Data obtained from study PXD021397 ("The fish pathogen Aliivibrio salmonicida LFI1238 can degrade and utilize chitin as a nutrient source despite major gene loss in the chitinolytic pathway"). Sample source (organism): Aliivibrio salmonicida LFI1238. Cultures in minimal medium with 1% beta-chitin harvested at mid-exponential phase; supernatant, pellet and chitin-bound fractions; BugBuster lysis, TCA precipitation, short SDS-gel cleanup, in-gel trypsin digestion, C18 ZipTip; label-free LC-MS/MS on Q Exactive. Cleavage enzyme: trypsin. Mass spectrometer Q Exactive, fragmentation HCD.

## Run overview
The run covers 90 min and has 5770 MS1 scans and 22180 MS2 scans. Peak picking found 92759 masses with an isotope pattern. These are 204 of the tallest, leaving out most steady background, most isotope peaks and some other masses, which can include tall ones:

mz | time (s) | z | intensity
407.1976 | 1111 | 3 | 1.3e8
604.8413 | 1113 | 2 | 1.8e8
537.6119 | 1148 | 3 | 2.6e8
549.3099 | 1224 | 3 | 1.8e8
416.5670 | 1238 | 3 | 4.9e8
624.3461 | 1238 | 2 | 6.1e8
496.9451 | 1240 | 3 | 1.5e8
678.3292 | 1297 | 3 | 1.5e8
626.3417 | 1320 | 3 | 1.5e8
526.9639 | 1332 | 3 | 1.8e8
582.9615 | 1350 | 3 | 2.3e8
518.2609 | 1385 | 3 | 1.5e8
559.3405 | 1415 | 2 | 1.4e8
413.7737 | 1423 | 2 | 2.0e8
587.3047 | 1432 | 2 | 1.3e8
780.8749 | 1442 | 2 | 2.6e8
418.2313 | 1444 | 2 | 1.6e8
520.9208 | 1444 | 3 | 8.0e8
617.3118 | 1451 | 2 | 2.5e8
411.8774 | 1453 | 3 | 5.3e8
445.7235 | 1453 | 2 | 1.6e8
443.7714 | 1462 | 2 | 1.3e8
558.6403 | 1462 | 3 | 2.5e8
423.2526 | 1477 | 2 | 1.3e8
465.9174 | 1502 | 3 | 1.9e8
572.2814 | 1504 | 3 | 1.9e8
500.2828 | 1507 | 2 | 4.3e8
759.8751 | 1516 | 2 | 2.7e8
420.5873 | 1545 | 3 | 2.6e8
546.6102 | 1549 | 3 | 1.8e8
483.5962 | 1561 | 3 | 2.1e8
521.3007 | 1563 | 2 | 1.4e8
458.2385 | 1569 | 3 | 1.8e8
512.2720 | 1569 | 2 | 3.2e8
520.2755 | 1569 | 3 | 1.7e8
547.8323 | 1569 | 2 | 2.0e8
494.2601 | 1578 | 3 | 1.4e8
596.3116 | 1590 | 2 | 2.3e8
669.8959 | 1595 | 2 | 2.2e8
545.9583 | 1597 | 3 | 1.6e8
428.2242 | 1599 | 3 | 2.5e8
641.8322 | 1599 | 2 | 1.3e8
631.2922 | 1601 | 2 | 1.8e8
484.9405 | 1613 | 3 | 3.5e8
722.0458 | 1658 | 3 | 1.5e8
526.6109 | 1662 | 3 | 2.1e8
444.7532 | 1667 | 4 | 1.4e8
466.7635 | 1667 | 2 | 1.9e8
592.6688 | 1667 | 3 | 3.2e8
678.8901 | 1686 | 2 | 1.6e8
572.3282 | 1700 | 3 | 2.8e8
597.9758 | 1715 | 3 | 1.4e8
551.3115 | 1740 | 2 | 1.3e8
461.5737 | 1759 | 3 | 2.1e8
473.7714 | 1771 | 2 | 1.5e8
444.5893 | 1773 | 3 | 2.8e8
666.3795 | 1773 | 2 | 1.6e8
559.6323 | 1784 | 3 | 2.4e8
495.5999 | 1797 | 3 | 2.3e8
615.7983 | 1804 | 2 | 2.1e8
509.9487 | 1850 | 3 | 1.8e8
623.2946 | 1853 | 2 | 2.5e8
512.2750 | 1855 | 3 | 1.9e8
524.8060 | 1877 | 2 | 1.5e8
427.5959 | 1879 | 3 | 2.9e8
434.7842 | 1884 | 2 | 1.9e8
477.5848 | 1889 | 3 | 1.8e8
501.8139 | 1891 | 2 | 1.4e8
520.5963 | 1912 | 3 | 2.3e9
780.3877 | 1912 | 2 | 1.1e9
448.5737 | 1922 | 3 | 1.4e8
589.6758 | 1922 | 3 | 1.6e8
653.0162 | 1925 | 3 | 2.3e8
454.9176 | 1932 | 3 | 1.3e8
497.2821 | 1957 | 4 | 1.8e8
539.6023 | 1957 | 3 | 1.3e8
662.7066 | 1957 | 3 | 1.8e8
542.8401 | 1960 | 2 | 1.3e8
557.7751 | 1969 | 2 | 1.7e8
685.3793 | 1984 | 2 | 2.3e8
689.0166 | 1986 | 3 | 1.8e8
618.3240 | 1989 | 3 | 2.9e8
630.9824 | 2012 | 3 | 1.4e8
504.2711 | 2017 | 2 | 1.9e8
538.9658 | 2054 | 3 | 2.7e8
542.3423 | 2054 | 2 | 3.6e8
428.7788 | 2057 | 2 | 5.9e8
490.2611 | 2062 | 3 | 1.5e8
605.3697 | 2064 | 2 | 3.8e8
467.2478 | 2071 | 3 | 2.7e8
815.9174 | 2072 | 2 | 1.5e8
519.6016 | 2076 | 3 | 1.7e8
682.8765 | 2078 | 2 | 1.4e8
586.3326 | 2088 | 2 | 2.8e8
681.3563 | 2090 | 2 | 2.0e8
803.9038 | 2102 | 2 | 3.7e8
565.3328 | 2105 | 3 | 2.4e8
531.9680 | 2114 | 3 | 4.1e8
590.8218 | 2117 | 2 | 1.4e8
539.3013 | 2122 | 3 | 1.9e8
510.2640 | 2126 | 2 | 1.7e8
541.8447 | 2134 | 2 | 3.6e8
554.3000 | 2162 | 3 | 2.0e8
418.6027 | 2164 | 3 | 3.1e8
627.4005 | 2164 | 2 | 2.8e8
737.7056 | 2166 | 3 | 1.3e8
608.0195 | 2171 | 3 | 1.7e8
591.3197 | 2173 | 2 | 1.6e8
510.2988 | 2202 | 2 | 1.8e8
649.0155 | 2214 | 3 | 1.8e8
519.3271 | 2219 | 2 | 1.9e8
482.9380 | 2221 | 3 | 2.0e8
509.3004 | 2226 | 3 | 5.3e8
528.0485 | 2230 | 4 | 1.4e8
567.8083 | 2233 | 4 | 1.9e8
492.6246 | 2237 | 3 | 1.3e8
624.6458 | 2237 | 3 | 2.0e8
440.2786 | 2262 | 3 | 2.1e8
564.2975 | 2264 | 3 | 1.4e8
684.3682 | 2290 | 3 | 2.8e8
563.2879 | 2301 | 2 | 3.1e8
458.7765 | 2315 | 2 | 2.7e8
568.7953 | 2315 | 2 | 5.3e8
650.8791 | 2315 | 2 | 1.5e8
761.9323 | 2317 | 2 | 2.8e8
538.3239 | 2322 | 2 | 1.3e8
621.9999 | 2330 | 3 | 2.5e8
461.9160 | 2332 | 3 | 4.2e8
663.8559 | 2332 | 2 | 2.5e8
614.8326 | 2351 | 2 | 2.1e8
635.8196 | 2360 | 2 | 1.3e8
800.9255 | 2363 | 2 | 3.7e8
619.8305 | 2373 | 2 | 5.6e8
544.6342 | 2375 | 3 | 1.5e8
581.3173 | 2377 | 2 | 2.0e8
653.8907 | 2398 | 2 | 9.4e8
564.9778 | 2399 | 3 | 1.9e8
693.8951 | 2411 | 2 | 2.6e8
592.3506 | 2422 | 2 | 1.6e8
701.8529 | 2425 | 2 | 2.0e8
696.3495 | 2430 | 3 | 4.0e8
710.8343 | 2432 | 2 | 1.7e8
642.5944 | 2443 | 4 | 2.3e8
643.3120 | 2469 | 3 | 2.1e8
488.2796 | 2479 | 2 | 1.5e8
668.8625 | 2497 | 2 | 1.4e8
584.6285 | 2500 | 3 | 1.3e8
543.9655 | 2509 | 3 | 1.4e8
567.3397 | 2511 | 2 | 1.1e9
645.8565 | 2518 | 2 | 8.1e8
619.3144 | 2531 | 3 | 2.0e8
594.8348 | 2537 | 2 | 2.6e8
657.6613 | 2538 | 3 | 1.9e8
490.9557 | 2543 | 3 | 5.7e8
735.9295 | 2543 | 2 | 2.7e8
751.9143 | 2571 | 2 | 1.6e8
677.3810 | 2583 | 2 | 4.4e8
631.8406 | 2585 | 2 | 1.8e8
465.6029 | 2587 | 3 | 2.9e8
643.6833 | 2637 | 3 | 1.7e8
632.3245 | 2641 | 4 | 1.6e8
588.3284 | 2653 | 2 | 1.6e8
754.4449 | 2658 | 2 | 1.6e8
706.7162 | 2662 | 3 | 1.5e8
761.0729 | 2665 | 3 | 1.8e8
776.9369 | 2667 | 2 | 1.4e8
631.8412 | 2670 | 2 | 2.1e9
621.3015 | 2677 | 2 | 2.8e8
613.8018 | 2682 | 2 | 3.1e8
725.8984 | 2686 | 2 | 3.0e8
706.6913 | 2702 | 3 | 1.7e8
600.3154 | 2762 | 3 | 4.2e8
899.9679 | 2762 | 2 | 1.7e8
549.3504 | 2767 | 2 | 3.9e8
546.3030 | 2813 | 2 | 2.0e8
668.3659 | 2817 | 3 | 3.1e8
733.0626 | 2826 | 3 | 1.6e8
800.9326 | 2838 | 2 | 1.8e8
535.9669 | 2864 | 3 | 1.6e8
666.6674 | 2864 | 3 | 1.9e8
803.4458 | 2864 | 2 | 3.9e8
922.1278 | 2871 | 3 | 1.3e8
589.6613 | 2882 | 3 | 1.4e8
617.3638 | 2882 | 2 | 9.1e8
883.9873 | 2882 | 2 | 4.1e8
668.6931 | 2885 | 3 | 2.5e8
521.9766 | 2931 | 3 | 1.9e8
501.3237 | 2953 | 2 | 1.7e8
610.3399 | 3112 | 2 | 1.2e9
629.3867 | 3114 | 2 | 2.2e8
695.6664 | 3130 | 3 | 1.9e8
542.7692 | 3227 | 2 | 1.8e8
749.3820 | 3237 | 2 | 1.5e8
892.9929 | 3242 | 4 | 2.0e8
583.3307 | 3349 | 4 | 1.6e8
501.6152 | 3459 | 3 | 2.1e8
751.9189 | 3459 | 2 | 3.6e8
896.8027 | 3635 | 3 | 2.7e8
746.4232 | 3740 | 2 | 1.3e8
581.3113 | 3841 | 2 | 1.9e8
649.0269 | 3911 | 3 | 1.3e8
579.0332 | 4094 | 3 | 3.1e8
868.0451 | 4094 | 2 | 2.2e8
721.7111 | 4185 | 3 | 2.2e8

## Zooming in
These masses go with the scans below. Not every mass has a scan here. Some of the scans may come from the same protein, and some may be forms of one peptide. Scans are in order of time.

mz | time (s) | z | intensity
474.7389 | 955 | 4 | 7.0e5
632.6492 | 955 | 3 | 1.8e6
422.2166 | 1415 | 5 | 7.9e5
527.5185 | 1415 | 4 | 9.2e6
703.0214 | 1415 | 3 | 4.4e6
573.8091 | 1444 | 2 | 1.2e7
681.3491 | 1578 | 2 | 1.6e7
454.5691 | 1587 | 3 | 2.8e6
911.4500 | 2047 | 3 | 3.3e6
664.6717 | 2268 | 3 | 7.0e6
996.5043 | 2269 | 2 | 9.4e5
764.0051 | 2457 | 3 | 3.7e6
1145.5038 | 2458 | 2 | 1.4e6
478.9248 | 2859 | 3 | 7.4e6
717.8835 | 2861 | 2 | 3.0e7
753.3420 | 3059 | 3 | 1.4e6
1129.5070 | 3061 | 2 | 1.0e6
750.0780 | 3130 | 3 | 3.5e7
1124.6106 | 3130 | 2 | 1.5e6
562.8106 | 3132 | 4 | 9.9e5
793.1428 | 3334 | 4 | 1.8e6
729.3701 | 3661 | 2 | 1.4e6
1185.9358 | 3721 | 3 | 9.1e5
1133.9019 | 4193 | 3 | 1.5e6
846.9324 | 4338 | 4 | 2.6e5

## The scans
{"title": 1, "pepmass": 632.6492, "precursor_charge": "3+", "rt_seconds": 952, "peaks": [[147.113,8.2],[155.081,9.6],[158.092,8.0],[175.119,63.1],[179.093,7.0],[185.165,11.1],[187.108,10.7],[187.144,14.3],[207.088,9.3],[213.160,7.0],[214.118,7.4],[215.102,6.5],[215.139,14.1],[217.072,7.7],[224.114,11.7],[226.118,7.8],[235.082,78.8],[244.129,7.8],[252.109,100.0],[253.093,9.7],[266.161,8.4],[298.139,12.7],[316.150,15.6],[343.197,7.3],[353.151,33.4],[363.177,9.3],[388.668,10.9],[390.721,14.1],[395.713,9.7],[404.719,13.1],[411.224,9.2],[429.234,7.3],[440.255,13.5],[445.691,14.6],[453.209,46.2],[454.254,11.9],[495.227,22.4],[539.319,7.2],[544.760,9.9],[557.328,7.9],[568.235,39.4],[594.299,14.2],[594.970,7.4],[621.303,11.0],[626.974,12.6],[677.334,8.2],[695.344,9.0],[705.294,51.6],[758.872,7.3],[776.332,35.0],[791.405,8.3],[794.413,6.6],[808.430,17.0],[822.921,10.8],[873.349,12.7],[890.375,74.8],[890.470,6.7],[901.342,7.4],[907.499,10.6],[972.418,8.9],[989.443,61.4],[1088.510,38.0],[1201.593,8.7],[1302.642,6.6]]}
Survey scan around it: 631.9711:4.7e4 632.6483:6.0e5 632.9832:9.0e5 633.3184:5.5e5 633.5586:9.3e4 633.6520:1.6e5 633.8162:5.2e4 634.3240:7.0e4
Peptide matches:
1. NHKDVTIVVNAHDYDR 99%
Fragment assignments:
b2	252.109
b2-NH3	235.082
y7	890.375
y1	175.119
y8	989.443
y5	705.294
y3	453.209
y4	568.235
y9	1088.510
y6	776.332
y5²⁺	353.151
b4	495.227
b7	808.430
int DVT	316.150
y7²⁺	445.691
int TI-CO	187.144
b5	594.299
int TI	215.139
b7²⁺	404.719
int DVT-H2O	298.139
y7-NH3	873.349
prec-NH3³⁺	626.974
b8²⁺	454.254
a2	224.114
int IV-CO	185.165
y6²⁺	388.668
y14²⁺	822.921
int DV-CO	187.108
b8	907.499
y9²⁺	544.760
b7-H2O²⁺	395.713
int HD	253.093
b3-NH3	363.177
b6	695.344
y8-NH3	972.418
y10	1201.593
int HK	266.161
b7-NH3	791.405
b6-H2O	677.334
y1-NH3	158.092
int KD	244.129
int VN	214.118
y13²⁺	758.872
int DVTI	429.234
int KDV	343.197
int IV	213.160
b8-NH3	890.470
y11	1302.642
int DV	215.102

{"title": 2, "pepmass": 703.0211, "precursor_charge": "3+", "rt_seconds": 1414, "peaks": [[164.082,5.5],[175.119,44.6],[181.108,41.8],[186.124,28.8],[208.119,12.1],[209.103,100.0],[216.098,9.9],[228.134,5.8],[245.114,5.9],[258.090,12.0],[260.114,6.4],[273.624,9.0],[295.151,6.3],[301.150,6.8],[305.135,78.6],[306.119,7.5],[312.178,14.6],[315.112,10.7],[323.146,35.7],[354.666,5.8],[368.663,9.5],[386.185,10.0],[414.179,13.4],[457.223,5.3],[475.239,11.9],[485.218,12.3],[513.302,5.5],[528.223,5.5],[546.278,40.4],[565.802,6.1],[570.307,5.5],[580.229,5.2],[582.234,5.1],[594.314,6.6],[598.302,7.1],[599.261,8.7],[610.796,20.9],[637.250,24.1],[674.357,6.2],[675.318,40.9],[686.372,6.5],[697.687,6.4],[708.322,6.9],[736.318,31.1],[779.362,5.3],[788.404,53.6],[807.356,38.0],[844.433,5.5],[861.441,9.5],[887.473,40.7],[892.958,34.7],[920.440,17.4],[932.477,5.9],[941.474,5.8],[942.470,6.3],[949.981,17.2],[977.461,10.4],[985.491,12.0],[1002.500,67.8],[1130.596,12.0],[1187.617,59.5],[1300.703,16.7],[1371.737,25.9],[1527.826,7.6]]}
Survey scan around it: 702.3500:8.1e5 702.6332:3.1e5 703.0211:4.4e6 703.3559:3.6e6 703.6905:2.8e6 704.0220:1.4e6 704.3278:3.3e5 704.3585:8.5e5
Peptide matches:
1. HANPC[+57.0215]GVALGKDVLEAYHR 99%
Fragment assignments:
b2	209.103
b3-H2O	305.135
y8	1002.500
y10	1187.617
y6	788.404
y1	175.119
a2	181.108
y5	675.318
y7	887.473
y4	546.278
b8	807.356
b3	323.146
y16²⁺	892.958
b7	736.318
int GK	186.124
y12	1371.737
b6	637.250
b12²⁺	610.796
b9	920.440
y17²⁺	949.981
y11	1300.703
y2	312.178
int PC[+57.0215]GV	414.179
int PC[+57.0215]GVA	485.218
y18²⁺	985.491
int PC[+57.0215]	258.090
y9	1130.596
y3	475.239
int PC[+57.0215]G	315.112
b10	977.461
b7²⁺	368.663
y14	1527.826
b3-NH3	306.119
int PC[+57.0215]GVAL	598.302
a7	708.322
int GKD	301.150
y10²⁺	594.314
y12²⁺	686.372
a3	295.151
y9²⁺	565.802
int GVA	228.134
y17-NH3²⁺	941.474
y15²⁺	844.433
a8	779.362
b5	580.229

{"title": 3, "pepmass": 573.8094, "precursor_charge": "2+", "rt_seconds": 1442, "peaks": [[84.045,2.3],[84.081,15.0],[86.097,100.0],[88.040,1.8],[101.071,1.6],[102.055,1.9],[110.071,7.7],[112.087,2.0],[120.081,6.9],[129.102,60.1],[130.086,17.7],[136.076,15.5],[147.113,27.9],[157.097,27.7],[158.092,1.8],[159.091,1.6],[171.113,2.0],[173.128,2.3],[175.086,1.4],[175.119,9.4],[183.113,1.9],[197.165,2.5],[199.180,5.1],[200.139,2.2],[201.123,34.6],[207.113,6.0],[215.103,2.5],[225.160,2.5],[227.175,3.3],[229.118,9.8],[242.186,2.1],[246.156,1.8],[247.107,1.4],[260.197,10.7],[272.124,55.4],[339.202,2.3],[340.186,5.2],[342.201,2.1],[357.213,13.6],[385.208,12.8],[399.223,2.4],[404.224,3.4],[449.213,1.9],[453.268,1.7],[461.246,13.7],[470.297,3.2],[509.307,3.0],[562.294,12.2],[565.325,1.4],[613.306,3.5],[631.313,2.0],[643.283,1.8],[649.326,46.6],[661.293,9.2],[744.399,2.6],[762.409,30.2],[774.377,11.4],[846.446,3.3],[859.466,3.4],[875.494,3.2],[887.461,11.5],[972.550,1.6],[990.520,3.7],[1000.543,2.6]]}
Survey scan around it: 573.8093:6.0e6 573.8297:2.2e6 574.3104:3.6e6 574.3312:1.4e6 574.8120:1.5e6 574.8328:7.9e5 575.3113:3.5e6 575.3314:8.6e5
Peptide matches:
1. GVDILSTGGTAR 99%
Fragment assignments:
imm(L/I)	86.097
a2	129.102
b3	272.124
y7	649.326
int LS	201.123
y8	762.409
b2	157.097
y5	461.246
a4	357.213
b4	385.208
y6	562.294
int DI	229.118
y1	175.119
int IL-CO	199.180
y10	990.520
y4	404.224
int IL	227.175
y9	875.494
y8-H2O	744.399
int VD	215.103
int LS-CO	173.128
int DIL	342.201
y7-H2O	631.313
imm(R-NH3)	112.087
int LS-H2O	183.113
y1-NH3	158.092
y2	246.156
imm(D)	88.040

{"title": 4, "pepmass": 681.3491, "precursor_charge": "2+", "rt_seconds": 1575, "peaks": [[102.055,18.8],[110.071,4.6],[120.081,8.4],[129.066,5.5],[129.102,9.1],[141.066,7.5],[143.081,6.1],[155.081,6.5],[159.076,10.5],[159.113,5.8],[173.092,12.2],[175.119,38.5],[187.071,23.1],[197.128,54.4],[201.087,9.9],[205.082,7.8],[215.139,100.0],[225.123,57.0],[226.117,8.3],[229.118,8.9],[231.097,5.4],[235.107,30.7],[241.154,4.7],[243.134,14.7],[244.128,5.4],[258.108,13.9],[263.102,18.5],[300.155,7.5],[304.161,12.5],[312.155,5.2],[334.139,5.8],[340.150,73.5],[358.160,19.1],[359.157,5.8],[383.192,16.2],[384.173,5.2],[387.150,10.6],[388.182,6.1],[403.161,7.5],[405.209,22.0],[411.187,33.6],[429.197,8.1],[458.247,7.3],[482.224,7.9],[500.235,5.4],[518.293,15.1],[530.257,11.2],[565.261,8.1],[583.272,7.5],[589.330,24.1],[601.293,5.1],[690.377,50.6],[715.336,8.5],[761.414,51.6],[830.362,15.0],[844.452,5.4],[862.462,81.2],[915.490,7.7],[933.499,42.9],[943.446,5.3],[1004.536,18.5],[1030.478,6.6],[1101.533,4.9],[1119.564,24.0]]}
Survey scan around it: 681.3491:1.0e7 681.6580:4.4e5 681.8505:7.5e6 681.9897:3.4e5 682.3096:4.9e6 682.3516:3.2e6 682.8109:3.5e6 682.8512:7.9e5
Peptide matches:
1. ELDAATATAITER 99%
Fragment assignments:
a2	215.139
y8	862.462
b3-H2O	340.150
b2-H2O	225.123
y7	761.414
y6	690.377
y9	933.499
y1	175.119
b4-H2O	411.187
y5	589.330
y11	1119.564
int DA	187.071
y3	405.209
b3	358.160
a1	102.055
y10	1004.536
y4	518.293
b2	243.134
int DAA	258.108
y2	304.161
int AT	173.092
int DA-CO	159.076
int LD	229.118
int AAT-H2O	226.117
b4	429.197
b5-H2O	482.224
y9-H2O	915.490
int LDA	300.155
b6-H2O	583.272
y9-H2O²⁺	458.247
int AT-H2O	155.081
y3-NH3	388.182
int AA	143.081
int DAAT	359.157
y8-H2O	844.452
int AAT	244.128
b5	500.235
int TE	231.097
Apparently also in the isolation window: DFASIDNAPEER (2+), giving b2 263.102, b3 334.139, y4 530.257, y5 601.293, y6 715.336, y7 830.362, y8 943.446, y9 1030.478

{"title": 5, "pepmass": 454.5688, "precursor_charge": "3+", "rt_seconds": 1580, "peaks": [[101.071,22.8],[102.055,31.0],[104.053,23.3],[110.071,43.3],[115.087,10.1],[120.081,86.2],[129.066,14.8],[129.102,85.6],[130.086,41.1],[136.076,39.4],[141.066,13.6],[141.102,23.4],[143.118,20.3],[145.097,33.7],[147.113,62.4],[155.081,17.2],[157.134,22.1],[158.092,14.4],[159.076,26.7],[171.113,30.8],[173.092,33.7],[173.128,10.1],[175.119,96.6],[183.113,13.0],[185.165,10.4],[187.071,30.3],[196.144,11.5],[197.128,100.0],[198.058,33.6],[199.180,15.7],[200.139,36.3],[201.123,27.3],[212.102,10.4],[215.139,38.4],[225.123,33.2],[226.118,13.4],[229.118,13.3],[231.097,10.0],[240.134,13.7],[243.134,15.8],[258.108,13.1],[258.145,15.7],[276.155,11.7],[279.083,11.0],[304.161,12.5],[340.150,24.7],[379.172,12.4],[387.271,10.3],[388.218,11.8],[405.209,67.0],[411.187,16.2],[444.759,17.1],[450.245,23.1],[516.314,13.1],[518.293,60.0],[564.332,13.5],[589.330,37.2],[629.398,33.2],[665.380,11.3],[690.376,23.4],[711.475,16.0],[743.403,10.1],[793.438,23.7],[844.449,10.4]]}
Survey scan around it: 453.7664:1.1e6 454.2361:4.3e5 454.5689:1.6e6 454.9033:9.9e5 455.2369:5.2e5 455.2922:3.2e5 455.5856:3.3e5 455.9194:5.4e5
The same neutral mass as scan 4, at another charge and at about the same time. Shared peaks include that scan's b2, y1, y2, y3, y4, y5 and y6.
Peptide matches:
1. ELDAATATAITER 99%
Fragment assignments:
y1	175.119
y3	405.209
y4	518.293
a2	215.139
y5	589.330
b2-H2O	225.123
a1	102.055
b3-H2O	340.150
y6	690.376
b4-H2O	411.187
b2	243.134
y1-NH3	158.092
int DAA	258.108
y2	304.161
y8-H2O	844.449
y7-H2O	743.403

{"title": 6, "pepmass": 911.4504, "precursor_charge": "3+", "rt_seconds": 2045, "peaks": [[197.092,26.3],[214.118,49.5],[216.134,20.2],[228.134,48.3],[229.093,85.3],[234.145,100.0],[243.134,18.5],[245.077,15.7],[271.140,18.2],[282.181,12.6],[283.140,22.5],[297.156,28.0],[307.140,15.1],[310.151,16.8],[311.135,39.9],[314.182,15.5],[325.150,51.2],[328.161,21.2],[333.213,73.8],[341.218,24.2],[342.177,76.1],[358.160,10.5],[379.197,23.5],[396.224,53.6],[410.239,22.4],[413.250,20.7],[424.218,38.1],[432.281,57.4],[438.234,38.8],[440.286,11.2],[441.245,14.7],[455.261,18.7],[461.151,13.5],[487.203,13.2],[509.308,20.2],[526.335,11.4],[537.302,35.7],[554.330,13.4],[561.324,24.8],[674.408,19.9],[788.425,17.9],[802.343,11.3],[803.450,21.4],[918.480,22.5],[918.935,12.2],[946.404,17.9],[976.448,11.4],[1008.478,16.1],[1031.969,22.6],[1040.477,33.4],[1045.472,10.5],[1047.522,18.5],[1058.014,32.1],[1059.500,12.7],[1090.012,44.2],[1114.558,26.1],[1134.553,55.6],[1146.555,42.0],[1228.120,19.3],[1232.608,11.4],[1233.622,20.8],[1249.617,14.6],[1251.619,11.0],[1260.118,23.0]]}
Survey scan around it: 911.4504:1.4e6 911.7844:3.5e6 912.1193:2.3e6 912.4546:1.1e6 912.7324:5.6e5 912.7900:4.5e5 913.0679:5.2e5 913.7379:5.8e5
Peptide matches:
1. VNGGLLVQDRDQGM[+15.9949]VSEDELEVVSK 99%
Fragment assignments:
y2	234.145
int NGG	229.093
int NGGL	342.177
y3	333.213
y4	432.281
y10	1134.553
b2	214.118
int VQ	228.134
y19²⁺	1090.012
y20²⁺	1146.555
b4-NH3	311.135
b5-NH3	424.218
b6-NH3	537.302
y18²⁺	1040.477
y19-CH4SO²⁺	1058.014
b2-NH3	197.092
y20-CH4SO²⁺	1114.558
y5	561.324
int LVQ	341.218
y23²⁺	1260.118
y18-NH3²⁺	1031.969
y8	918.480
y7	803.450
b4	328.161
y11	1233.622
a5	413.250
y2-H2O	216.134
y6	674.408
y23-CH4SO²⁺	1228.120
int EL	243.134
y9	1047.522
b3	271.140
b4-H2O	310.151
y18-CH4SO²⁺	1008.478
int ED	245.077
b5	441.245
int SEDE	461.151
b6	554.330
int EDEL	487.203
y16²⁺	918.935
a6	526.335
y17²⁺	976.448
int DEL	358.160

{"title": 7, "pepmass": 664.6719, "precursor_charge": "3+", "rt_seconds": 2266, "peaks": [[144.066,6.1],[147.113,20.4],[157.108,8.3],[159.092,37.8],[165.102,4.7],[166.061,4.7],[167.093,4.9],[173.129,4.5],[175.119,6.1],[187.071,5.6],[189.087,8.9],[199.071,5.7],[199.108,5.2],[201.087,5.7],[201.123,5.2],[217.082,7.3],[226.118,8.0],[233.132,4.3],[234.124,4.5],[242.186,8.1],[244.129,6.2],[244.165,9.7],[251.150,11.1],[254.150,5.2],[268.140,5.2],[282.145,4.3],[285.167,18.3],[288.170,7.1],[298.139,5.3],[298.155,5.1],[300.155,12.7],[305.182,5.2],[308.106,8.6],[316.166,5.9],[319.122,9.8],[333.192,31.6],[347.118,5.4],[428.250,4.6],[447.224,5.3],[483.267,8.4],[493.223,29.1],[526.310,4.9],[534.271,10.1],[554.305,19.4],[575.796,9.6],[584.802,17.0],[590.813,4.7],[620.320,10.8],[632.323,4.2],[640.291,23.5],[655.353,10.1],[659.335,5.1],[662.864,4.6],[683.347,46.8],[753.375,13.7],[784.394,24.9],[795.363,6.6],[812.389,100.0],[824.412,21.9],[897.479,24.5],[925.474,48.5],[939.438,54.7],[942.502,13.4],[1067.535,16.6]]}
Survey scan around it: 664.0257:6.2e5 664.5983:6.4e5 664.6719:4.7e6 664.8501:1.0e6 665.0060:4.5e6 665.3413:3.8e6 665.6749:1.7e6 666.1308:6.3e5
Peptide matches:
1. RQPTAEELKDALFC[+57.0215]WK 99%
Fragment assignments:
b7	812.389
y7	939.438
b8	925.474
b6	683.347
imm(W)	159.092
y2	333.192
y3	493.223
a7	784.394
a8	897.479
y4	640.291
y6	824.412
y1	147.113
b5	554.305
b2	285.167
b10²⁺	584.802
y8	1067.535
y5	753.375
int DAL	300.155
b11²⁺	620.320
a6	655.353
y8²⁺	534.271
int C[+57.0215]W-CO	319.122
b10-H2O²⁺	575.796
int FC[+57.0215]	308.106
b4	483.267
int LK	242.186
int QP	226.118
b7-NH3	795.363
int KD	244.129
y2-NH3	316.166
int AE	201.087
int DA	187.071
int C[+57.0215]W	347.118
int DALF	447.224
b2-NH3	268.140
int PT	199.108
a5	526.310
y9²⁺	590.813
int LKDA	428.250
b4-H2O²⁺	233.132

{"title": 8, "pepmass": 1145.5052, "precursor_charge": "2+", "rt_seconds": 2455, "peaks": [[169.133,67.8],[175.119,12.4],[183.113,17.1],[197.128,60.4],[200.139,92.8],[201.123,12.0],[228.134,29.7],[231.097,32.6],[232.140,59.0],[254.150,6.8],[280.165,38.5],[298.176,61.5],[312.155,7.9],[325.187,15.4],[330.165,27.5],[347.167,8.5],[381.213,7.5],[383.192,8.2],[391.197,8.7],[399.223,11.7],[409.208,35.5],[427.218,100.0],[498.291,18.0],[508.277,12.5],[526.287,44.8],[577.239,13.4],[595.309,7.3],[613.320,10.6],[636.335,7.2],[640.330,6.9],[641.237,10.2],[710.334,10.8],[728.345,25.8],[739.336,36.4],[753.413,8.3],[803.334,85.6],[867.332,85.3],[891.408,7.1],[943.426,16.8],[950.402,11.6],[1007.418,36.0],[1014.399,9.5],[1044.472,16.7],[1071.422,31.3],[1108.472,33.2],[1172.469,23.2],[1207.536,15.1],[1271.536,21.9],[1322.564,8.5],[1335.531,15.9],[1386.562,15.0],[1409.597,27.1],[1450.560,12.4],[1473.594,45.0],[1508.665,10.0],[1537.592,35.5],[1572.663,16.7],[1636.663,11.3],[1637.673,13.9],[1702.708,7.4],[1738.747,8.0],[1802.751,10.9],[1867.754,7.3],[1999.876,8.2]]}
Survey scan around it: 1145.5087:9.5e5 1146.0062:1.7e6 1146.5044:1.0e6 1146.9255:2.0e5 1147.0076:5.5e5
Peptide matches:
1. NIPVTEVSDYTGFPEM[+15.9949]M[+15.9949]DGR 99%
Fragment assignments:
int PVTE	427.218
a2	200.139
y7-CH4SO	803.334
y7	867.332
int PVT	298.176
y2	232.140
y13-CH4SO	1473.594
int PVTEV	526.287
int PVT-H2O	280.165
y9-CH4SO	1007.418
y13	1537.592
y10-CH4SO	1108.472
y9	1071.422
b2	228.134
int VTE	330.165
y10	1172.469
y11-CH4SO	1271.536
y14-CH4SO	1572.663
y11	1335.531
b3	325.187
y12-CH4SO	1386.562
y14 iso1	1637.673
y5-CH4SO	577.239
b5-NH3	508.277
y12	1450.560
y1	175.119
y8-CH4SO	950.402
y14	1636.663
y16-CH4SO	1802.751
int PVTEVS	613.320
y5	641.237
y8	1014.399
y3	347.167
b7	753.413
int VTE-H2O	312.155
b6-H2O	636.335

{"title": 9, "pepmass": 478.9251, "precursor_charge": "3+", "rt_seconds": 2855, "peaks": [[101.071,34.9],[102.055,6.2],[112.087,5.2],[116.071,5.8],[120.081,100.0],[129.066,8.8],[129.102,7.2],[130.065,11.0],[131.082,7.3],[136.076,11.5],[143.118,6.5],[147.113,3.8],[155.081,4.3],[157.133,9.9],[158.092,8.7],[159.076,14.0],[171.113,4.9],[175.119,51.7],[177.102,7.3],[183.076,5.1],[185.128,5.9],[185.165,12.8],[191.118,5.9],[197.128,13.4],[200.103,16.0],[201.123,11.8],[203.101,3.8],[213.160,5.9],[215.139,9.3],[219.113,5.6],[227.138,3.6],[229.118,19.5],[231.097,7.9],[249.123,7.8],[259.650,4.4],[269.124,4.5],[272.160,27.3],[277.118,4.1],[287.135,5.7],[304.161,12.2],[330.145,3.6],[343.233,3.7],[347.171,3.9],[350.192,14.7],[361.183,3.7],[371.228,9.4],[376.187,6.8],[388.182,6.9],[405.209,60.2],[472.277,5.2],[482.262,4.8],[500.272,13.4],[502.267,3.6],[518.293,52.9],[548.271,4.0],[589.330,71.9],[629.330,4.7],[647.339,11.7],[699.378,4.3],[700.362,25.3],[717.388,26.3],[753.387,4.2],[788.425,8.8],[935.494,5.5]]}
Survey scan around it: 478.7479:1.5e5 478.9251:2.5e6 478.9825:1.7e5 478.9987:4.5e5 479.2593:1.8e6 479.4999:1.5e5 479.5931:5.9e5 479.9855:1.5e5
Peptide matches:
1. TGIVEFAQALTER 99%
Fragment assignments:
imm(F)	120.081
y5	589.330
y3	405.209
y4	518.293
y1	175.119
imm(Q)	101.071
b3	272.160
y6	717.388
b7-H2O	700.362
int VE	229.118
int AQ	200.103
y6-H2O²⁺	350.192
b2	159.076
int LT-H2O	197.128
b5	500.272
int IV-CO	185.165
y2	304.161
int VE-CO	201.123
b6	647.339
int AL-CO	157.133
b4	371.228
int LT	215.139
y7	788.425
y1-NH3	158.092
int TE	231.097
int EF-CO	249.123
a2	131.082
y3-NH3	388.182
int VEF	376.187
int GI-CO	143.118
imm(E)	102.055
int IV	213.160
int AL	185.128
int FA-CO	191.118
y2-NH3	287.135
int FA	219.113
y8	935.494
a5	472.277
imm(R-NH3)	112.087
int GI	171.113
b5-H2O	482.262
b6-H2O	629.330
y4²⁺	259.650
y6-H2O	699.378
int EF	277.118
int FAQ	347.171
int TE-CO	203.101
a4	343.233

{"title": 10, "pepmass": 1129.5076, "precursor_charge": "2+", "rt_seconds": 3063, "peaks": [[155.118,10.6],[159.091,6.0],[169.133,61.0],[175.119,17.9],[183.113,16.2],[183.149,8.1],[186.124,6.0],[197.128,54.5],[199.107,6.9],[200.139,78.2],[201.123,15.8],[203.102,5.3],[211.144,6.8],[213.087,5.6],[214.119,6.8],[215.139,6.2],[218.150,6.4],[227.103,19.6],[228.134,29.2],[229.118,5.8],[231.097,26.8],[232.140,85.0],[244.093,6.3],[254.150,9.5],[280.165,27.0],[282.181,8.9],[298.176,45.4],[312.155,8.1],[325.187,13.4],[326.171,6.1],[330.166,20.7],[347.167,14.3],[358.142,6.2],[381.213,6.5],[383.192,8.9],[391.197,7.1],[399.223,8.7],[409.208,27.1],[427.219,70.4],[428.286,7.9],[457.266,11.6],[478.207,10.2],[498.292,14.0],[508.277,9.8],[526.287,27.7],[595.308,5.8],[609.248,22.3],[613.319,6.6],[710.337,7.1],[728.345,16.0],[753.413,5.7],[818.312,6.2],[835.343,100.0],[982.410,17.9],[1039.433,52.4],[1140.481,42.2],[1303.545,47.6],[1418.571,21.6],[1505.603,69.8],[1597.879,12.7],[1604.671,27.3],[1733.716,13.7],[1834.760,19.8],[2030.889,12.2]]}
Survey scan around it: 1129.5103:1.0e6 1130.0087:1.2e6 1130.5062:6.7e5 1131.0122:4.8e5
Relative to scan 8, the neutral mass is about 32.00 Da lighter. Shared peaks include scan 8's b2, b3, b7, y1, y2 and y3. Moved by the same mass: scan 8's y5 to 609.248, y7 to 835.343, y8 to 982.410, y9 to 1039.433, y10 to 1140.481.
Peptide matches:
1. NIPVTEVSDYTGFPEMMDGR 99%
Fragment assignments:
y7	835.343
y2	232.140
a2	200.139
int PVTE	427.219
y13	1505.603
int PV-CO	169.133
int PV	197.128
y9	1039.433
y11	1303.545
int PVT	298.176
y10	1140.481
b2	228.134
int PVTEV	526.287
y14	1604.671
int PVT-H2O	280.165
int TE	231.097
y5	609.248
y12	1418.571
int VTE	330.166
y16	1834.760
int PE	227.103
y8	982.410
y1	175.119
int VT-H2O	183.113
int VT	201.123
y3	347.167
y15	1733.716
b3	325.187
y18	2030.889
y4	478.207
b5-NH3	508.277
int VTE-H2O	312.155
int IP-CO	183.149
int PE-CO	199.107
int IP	211.144
int PVTEVS	613.319
int PEM	358.142
y7-NH3	818.312
int EV	229.118
b7	753.413
int TE-H2O	213.087
int TE-CO	203.102

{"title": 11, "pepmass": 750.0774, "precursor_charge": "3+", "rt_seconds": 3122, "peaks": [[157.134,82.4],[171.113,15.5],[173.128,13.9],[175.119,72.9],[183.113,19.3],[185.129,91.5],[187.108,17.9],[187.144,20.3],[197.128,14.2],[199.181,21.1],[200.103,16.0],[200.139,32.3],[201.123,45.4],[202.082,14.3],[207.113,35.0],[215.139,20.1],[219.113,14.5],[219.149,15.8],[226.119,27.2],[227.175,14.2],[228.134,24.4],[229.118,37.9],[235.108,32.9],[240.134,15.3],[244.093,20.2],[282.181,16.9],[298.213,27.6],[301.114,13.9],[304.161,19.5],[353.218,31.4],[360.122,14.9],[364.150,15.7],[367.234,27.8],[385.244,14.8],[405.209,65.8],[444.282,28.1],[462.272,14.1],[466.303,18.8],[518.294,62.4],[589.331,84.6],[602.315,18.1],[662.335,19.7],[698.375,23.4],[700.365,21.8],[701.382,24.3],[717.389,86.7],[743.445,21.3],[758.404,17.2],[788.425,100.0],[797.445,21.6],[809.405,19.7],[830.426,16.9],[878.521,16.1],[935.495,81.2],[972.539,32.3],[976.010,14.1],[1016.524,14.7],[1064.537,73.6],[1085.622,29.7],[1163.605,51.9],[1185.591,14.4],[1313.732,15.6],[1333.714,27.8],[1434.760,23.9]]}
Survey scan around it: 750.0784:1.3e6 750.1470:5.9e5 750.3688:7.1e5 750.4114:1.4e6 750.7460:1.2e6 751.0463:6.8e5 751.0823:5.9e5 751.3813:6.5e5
Compared with scan 9, this peptide measures about 813.46 Da heavier. Shared peaks include that scan's y1, y2, y3, y4, y5, y6, y7 and y8. Shifted by that mass: scan 9's b2 to 972.539 (b10 here), b3 to 1085.622 (b11 here), b5 to 1313.732 (b13 here).
Peptide matches:
1. ALISVSDKTGIVEFAQALTER 99%
Fragment assignments:
y7	788.425
b2	185.129
y6	717.389
y5	589.331
a2	157.134
y8	935.495
y9	1064.537
y1	175.119
y3	405.209
y4	518.294
y10	1163.605
int IS	201.123
int VE	229.118
b10	972.539
b11	1085.622
b4-H2O	367.234
y12	1333.714
b3	298.213
y13	1434.760
y6-NH3	700.365
b8-NH3	797.445
int LI-CO	199.181
int LT-CO	187.144
int LT	215.139
y2	304.161
int IS-H2O	183.113
b5-H2O	466.303
int SV	187.108
int AQ	200.103
b13	1313.732
int GI	171.113
b4	385.244
int FA	219.113
int LT-H2O	197.128
int LI	227.175
y18²⁺	976.010
int IS-CO	173.128

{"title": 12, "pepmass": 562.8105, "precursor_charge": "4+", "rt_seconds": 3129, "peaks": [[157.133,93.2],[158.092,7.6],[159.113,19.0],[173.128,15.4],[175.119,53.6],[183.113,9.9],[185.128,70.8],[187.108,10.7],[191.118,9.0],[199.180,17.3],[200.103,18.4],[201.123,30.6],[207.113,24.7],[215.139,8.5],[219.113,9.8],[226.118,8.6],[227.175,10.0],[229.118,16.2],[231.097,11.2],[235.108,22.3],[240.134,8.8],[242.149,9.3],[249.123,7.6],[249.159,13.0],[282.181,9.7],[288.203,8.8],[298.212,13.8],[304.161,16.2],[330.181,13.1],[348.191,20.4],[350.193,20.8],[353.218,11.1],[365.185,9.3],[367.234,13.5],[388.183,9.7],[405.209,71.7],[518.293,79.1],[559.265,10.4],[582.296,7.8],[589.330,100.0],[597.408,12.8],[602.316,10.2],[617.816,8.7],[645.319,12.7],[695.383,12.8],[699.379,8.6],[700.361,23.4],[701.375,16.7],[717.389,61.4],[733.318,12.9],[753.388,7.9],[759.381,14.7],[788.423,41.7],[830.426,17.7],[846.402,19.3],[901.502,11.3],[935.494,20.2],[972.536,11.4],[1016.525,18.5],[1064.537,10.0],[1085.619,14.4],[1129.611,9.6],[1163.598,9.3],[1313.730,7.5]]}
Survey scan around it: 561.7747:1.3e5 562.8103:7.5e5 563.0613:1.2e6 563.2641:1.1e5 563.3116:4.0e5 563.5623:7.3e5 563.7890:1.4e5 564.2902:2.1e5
The same neutral mass as scan 11, at another charge and at about the same time. Shared peaks include that scan's y3, y4, y5, y6, y7, y8, y9 and y10.
Peptide matches:
1. ALISVSDKTGIVEFAQALTER 99%
Fragment assignments:
y5	589.330
a2	157.133
y4	518.293
y3	405.209
b2	185.128
y6	717.389
y1	175.119
y7	788.423
int IS	201.123
y6-NH3	700.361
y6-H2O²⁺	350.193
y8	935.494
int SV-CO	159.113
int AQ	200.103
int LI-CO	199.180
y2	304.161
int VE	229.118
int IS-CO	173.128
b11	1085.619
b3	298.212
b4-H2O	367.234
b10	972.536
int TE	231.097
int SV	187.108
int LI	227.175
y9	1064.537
int IS-H2O	183.113
int FA	219.113
y3-NH3	388.183
y10	1163.598
int FA-CO	191.118
y6-H2O	699.379
int LT	215.139
y1-NH3	158.092
b13	1313.730

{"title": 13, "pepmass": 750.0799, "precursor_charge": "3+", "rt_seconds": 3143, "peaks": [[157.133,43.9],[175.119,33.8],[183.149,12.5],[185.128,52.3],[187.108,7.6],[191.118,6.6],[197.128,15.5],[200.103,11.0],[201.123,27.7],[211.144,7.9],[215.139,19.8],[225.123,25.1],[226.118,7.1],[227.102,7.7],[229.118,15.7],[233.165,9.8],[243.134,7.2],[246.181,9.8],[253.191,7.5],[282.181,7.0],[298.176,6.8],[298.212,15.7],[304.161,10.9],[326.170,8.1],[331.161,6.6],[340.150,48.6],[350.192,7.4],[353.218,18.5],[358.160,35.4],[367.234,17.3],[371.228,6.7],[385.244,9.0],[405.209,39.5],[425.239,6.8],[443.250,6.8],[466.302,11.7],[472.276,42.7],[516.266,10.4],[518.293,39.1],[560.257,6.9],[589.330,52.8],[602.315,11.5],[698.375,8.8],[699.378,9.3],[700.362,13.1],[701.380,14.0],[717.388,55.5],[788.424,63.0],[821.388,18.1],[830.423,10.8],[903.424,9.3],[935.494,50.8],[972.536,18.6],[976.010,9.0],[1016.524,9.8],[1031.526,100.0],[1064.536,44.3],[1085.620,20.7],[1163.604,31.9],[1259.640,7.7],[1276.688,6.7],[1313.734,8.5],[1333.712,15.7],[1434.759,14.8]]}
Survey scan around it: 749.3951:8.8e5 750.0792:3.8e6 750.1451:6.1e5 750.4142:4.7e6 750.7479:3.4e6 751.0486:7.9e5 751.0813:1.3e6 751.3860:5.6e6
Same neutral mass as scan 12, at another charge and at about the same time. Recurring here: that scan's y3, y4, y5, y6, y7, y8, y9 and y10.
Peptide matches:
1. ALISVSDKTGIVEFAQALTER 99%
Fragment assignments:
y7	788.424
y6	717.388
y5	589.330
b2	185.128
y8	935.494
y9	1064.536
a2	157.133
y3	405.209
y4	518.293
y1	175.119
y10	1163.604
int IS	201.123
b11	1085.620
int LT	215.139
b10	972.536
b4-H2O	367.234
b3	298.212
y12	1333.712
int VE	229.118
int LT-H2O	197.128
y13	1434.759
y6-NH3	700.362
b5-H2O	466.302
int AQ	200.103
y2	304.161
y6-H2O	699.378
b4	385.244
y18²⁺	976.010
b13	1313.734
int SV	187.108
y6-H2O²⁺	350.192
y11	1276.688
int TGIV	371.228
int SDK	331.161

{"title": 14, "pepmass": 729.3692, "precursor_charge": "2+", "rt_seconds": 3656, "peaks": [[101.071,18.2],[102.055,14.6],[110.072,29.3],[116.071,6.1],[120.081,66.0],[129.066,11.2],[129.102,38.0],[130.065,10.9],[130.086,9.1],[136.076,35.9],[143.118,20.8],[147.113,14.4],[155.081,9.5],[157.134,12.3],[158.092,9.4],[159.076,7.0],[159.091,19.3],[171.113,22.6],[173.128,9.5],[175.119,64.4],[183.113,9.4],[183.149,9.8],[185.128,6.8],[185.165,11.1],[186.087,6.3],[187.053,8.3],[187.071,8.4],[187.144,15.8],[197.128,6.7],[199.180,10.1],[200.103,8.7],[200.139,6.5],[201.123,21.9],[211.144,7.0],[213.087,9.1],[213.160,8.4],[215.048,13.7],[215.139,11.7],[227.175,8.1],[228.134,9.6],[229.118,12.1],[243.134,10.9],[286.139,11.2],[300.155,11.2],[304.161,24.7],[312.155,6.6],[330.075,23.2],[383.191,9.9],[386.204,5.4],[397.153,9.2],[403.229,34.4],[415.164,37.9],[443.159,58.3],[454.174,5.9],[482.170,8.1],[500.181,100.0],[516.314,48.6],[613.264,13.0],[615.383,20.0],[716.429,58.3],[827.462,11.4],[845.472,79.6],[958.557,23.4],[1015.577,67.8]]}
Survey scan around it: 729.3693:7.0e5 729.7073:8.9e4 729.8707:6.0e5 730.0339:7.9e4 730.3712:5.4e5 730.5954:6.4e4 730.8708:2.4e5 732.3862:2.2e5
Peptide matches: unidentified

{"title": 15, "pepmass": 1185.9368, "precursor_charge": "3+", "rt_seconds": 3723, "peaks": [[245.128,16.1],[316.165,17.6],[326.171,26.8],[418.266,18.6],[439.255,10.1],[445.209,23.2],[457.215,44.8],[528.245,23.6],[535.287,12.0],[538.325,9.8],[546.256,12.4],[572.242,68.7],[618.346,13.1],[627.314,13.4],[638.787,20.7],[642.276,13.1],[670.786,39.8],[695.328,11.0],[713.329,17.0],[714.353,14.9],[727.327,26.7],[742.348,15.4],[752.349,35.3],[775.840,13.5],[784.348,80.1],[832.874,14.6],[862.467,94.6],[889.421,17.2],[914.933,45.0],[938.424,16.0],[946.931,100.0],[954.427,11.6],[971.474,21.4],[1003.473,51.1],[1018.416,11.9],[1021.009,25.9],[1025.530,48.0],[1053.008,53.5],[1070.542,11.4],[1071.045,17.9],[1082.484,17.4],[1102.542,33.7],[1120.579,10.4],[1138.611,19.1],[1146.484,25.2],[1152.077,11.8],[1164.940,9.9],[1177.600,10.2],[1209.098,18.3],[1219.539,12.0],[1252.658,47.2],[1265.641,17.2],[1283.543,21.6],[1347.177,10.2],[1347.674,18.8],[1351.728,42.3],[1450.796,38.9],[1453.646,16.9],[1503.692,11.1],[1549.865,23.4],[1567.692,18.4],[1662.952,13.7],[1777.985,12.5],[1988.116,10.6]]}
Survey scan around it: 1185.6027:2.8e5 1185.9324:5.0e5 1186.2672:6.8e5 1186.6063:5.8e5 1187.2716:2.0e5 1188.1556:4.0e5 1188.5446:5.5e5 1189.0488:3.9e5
Peptide matches:
1. RGQDDGIM[+15.9949]EQHGINPIDIVVVNLYPFAETVAK as its M+1 isotope 99%
Fragment assignments:
b17²⁺	946.931
y8	862.467
b14²⁺	784.348
b5	572.242
b19²⁺	1053.008
b18²⁺	1003.473
y9	1025.530
y11	1252.658
b4	457.215
y12	1351.728
b12²⁺	670.786
y13	1450.796
b20²⁺	1102.542
int PID	326.171
b13²⁺	727.327
b10	1146.484
y14	1549.865
int PFAE	445.209
b11	1283.543
y10	1138.611
b24²⁺ iso1	1347.674
y4	418.266
b14	1567.692
b22²⁺	1209.098
int PFA	316.165
b10-CH4SO	1082.484
b16²⁺	889.421
b23²⁺	1265.641
b13	1453.646
int PF	245.128
b17-NH3²⁺	938.424
b7	742.348
a7	714.353
b15²⁺	832.874
y15	1662.952
b14-NH3²⁺	775.840
b11²⁺	642.276
y6	618.346
y16	1777.985
int PFAET	546.256
b11-CH4SO	1219.539
b21²⁺	1152.077
b9-CH4SO	954.427
b14-CH4SO	1503.692
y18	1988.116
b24²⁺	1347.177
int PIDI	439.255
int PIDIV	538.325

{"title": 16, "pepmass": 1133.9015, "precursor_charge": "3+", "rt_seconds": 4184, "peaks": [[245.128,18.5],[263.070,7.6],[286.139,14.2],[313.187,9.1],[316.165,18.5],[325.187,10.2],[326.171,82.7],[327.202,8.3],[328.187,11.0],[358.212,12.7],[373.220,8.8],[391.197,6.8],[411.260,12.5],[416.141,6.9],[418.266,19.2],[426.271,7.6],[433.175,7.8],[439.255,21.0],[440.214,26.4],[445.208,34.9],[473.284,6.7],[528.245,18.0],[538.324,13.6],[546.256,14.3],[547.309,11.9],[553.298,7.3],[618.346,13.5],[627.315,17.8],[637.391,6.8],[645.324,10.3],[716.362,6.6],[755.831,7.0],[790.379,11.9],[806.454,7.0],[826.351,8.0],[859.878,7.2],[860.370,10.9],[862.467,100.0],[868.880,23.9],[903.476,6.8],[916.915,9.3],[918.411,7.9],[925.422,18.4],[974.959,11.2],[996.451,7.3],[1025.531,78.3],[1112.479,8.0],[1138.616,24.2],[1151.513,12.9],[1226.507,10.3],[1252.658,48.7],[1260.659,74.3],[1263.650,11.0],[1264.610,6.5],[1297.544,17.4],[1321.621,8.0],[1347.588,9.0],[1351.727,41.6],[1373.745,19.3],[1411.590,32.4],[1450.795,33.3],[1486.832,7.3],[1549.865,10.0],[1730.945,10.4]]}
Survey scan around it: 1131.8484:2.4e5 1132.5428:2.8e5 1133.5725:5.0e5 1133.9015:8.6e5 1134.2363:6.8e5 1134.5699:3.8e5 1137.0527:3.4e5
Peptide matches:
1. GQDDGIM[+15.9949]EQHGINPIDIVVVNLYPFAETVAK as its M+1 isotope 90%
Fragment assignments:
y8	862.467
int PID	326.171
y9	1025.531
y11	1252.658
y12	1351.727
int PFAE	445.208
y13	1450.795
b13	1411.590
int NPID	440.214
y10	1138.616
b16²⁺	868.880
int PIDI	439.255
y4	418.266
int PFA	316.165
int PF	245.128
b17²⁺	925.422
b12	1297.544
int PFAET	546.256
int DGI	286.139
int PIDIV	538.324
y6	618.346
y5	547.309
b18²⁺	974.959
int DIV	328.187
b16-NH3²⁺	860.370
int PFAETV	645.324
int INP	325.187
y14	1549.865
b17-NH3²⁺	916.915
int VVN	313.187
b13-CH4SO	1347.588
int VNL	327.202
int DGIM[+15.9949]	433.175
int VVNL	426.271
b16-H2O²⁺	859.878
b4	416.141
int NLY	391.197
int PIDIVV	637.391

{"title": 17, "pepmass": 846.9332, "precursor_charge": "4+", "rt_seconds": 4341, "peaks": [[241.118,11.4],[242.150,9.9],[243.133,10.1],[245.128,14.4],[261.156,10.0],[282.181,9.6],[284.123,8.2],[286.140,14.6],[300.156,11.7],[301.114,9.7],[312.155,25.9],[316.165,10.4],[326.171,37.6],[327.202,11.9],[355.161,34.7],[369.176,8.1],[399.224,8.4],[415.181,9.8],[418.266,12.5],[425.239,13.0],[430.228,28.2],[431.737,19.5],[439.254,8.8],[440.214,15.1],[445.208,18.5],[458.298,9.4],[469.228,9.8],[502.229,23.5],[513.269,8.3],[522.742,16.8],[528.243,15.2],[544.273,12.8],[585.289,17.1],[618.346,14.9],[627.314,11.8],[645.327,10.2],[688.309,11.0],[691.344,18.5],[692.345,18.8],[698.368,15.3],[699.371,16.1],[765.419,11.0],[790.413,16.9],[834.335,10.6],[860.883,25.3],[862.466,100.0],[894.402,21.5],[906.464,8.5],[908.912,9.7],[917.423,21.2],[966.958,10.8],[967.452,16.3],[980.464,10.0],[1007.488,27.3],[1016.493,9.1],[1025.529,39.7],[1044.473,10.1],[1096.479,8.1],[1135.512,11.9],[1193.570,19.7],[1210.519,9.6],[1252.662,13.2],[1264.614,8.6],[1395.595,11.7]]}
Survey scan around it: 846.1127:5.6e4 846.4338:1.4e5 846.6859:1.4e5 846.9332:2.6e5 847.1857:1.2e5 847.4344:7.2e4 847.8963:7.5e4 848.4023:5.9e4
Peptide matches:
1. GQDDGIMEQHGINPIDIVVVNLYPFAETVAK as its M+2 isotope 90%
Fragment assignments:
y8	862.466
y9	1025.529
int PID	326.171
b19-H2O²⁺	1007.488
b16²⁺	860.883
int IMEQ	502.229
b17²⁺	917.423
y8²⁺	431.737
int PFAE	445.208
b18²⁺ iso1	967.452
int NPID	440.214
y6	618.346
int DGI	286.140
y11	1252.662
y4	418.266
int VNL	327.202
b13	1395.595
y7	765.419
b18²⁺	966.958
int PFA	316.165
int PFAETV	645.327
b3	301.114
b17-NH3²⁺	908.912
b19²⁺	1016.493
int PIDI	439.254
y9²⁺	513.269

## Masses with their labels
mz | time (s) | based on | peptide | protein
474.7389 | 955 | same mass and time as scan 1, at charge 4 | NHKDVTIVVNAHDYDR | purH
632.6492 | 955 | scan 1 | NHKDVTIVVNAHDYDR | purH
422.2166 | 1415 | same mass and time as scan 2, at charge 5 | HANPC[+57.0215]GVALGKDVLEAYHR | purH
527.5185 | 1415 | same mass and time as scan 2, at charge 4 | HANPC[+57.0215]GVALGKDVLEAYHR | purH
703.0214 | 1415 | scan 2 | HANPC[+57.0215]GVALGKDVLEAYHR | purH
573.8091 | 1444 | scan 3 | GVDILSTGGTAR | purH
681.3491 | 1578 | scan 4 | ELDAATATAITER | purH
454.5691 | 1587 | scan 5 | ELDAATATAITER | purH
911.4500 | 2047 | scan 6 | VNGGLLVQDRDQGM[+15.9949]VSEDELEVVSK | purH
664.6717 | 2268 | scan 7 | RQPTAEELKDALFC[+57.0215]WK | purH
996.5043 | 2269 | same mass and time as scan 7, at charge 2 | RQPTAEELKDALFC[+57.0215]WK | purH
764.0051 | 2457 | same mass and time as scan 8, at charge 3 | NIPVTEVSDYTGFPEM[+15.9949]M[+15.9949]DGR | purH
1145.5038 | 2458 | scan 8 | NIPVTEVSDYTGFPEM[+15.9949]M[+15.9949]DGR | purH
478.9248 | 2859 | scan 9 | TGIVEFAQALTER | purH
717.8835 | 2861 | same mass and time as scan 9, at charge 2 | TGIVEFAQALTER | purH
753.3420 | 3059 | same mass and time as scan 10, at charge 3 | NIPVTEVSDYTGFPEMMDGR | purH
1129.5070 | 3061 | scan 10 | NIPVTEVSDYTGFPEMMDGR | purH
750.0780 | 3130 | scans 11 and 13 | ALISVSDKTGIVEFAQALTER | purH
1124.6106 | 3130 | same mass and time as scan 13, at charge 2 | ALISVSDKTGIVEFAQALTER | purH
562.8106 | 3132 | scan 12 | ALISVSDKTGIVEFAQALTER | purH
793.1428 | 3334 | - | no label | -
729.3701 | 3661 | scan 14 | no label | -
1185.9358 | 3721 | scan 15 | RGQDDGIM[+15.9949]EQHGINPIDIVVVNLYPFAETVAK as its M+1 isotope | purH
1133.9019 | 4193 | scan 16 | GQDDGIM[+15.9949]EQHGINPIDIVVVNLYPFAETVAK as its M+1 isotope | purH
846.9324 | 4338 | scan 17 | GQDDGIMEQHGINPIDIVVVNLYPFAETVAK as its M+2 isotope | purH

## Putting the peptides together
- Scans 1, 2, 3, 4, 5, 6, 7, 8, 9, 10, 11, 12, 13, 15, 16 and 17: 11 peptides of Bifunctional purine biosynthesis protein PurH (purH, B6ENA8). These scans cover residues 10-42, 48-67, 83-114, 140-155, 289-307, 326-338 and 383-423 of its 530 residues.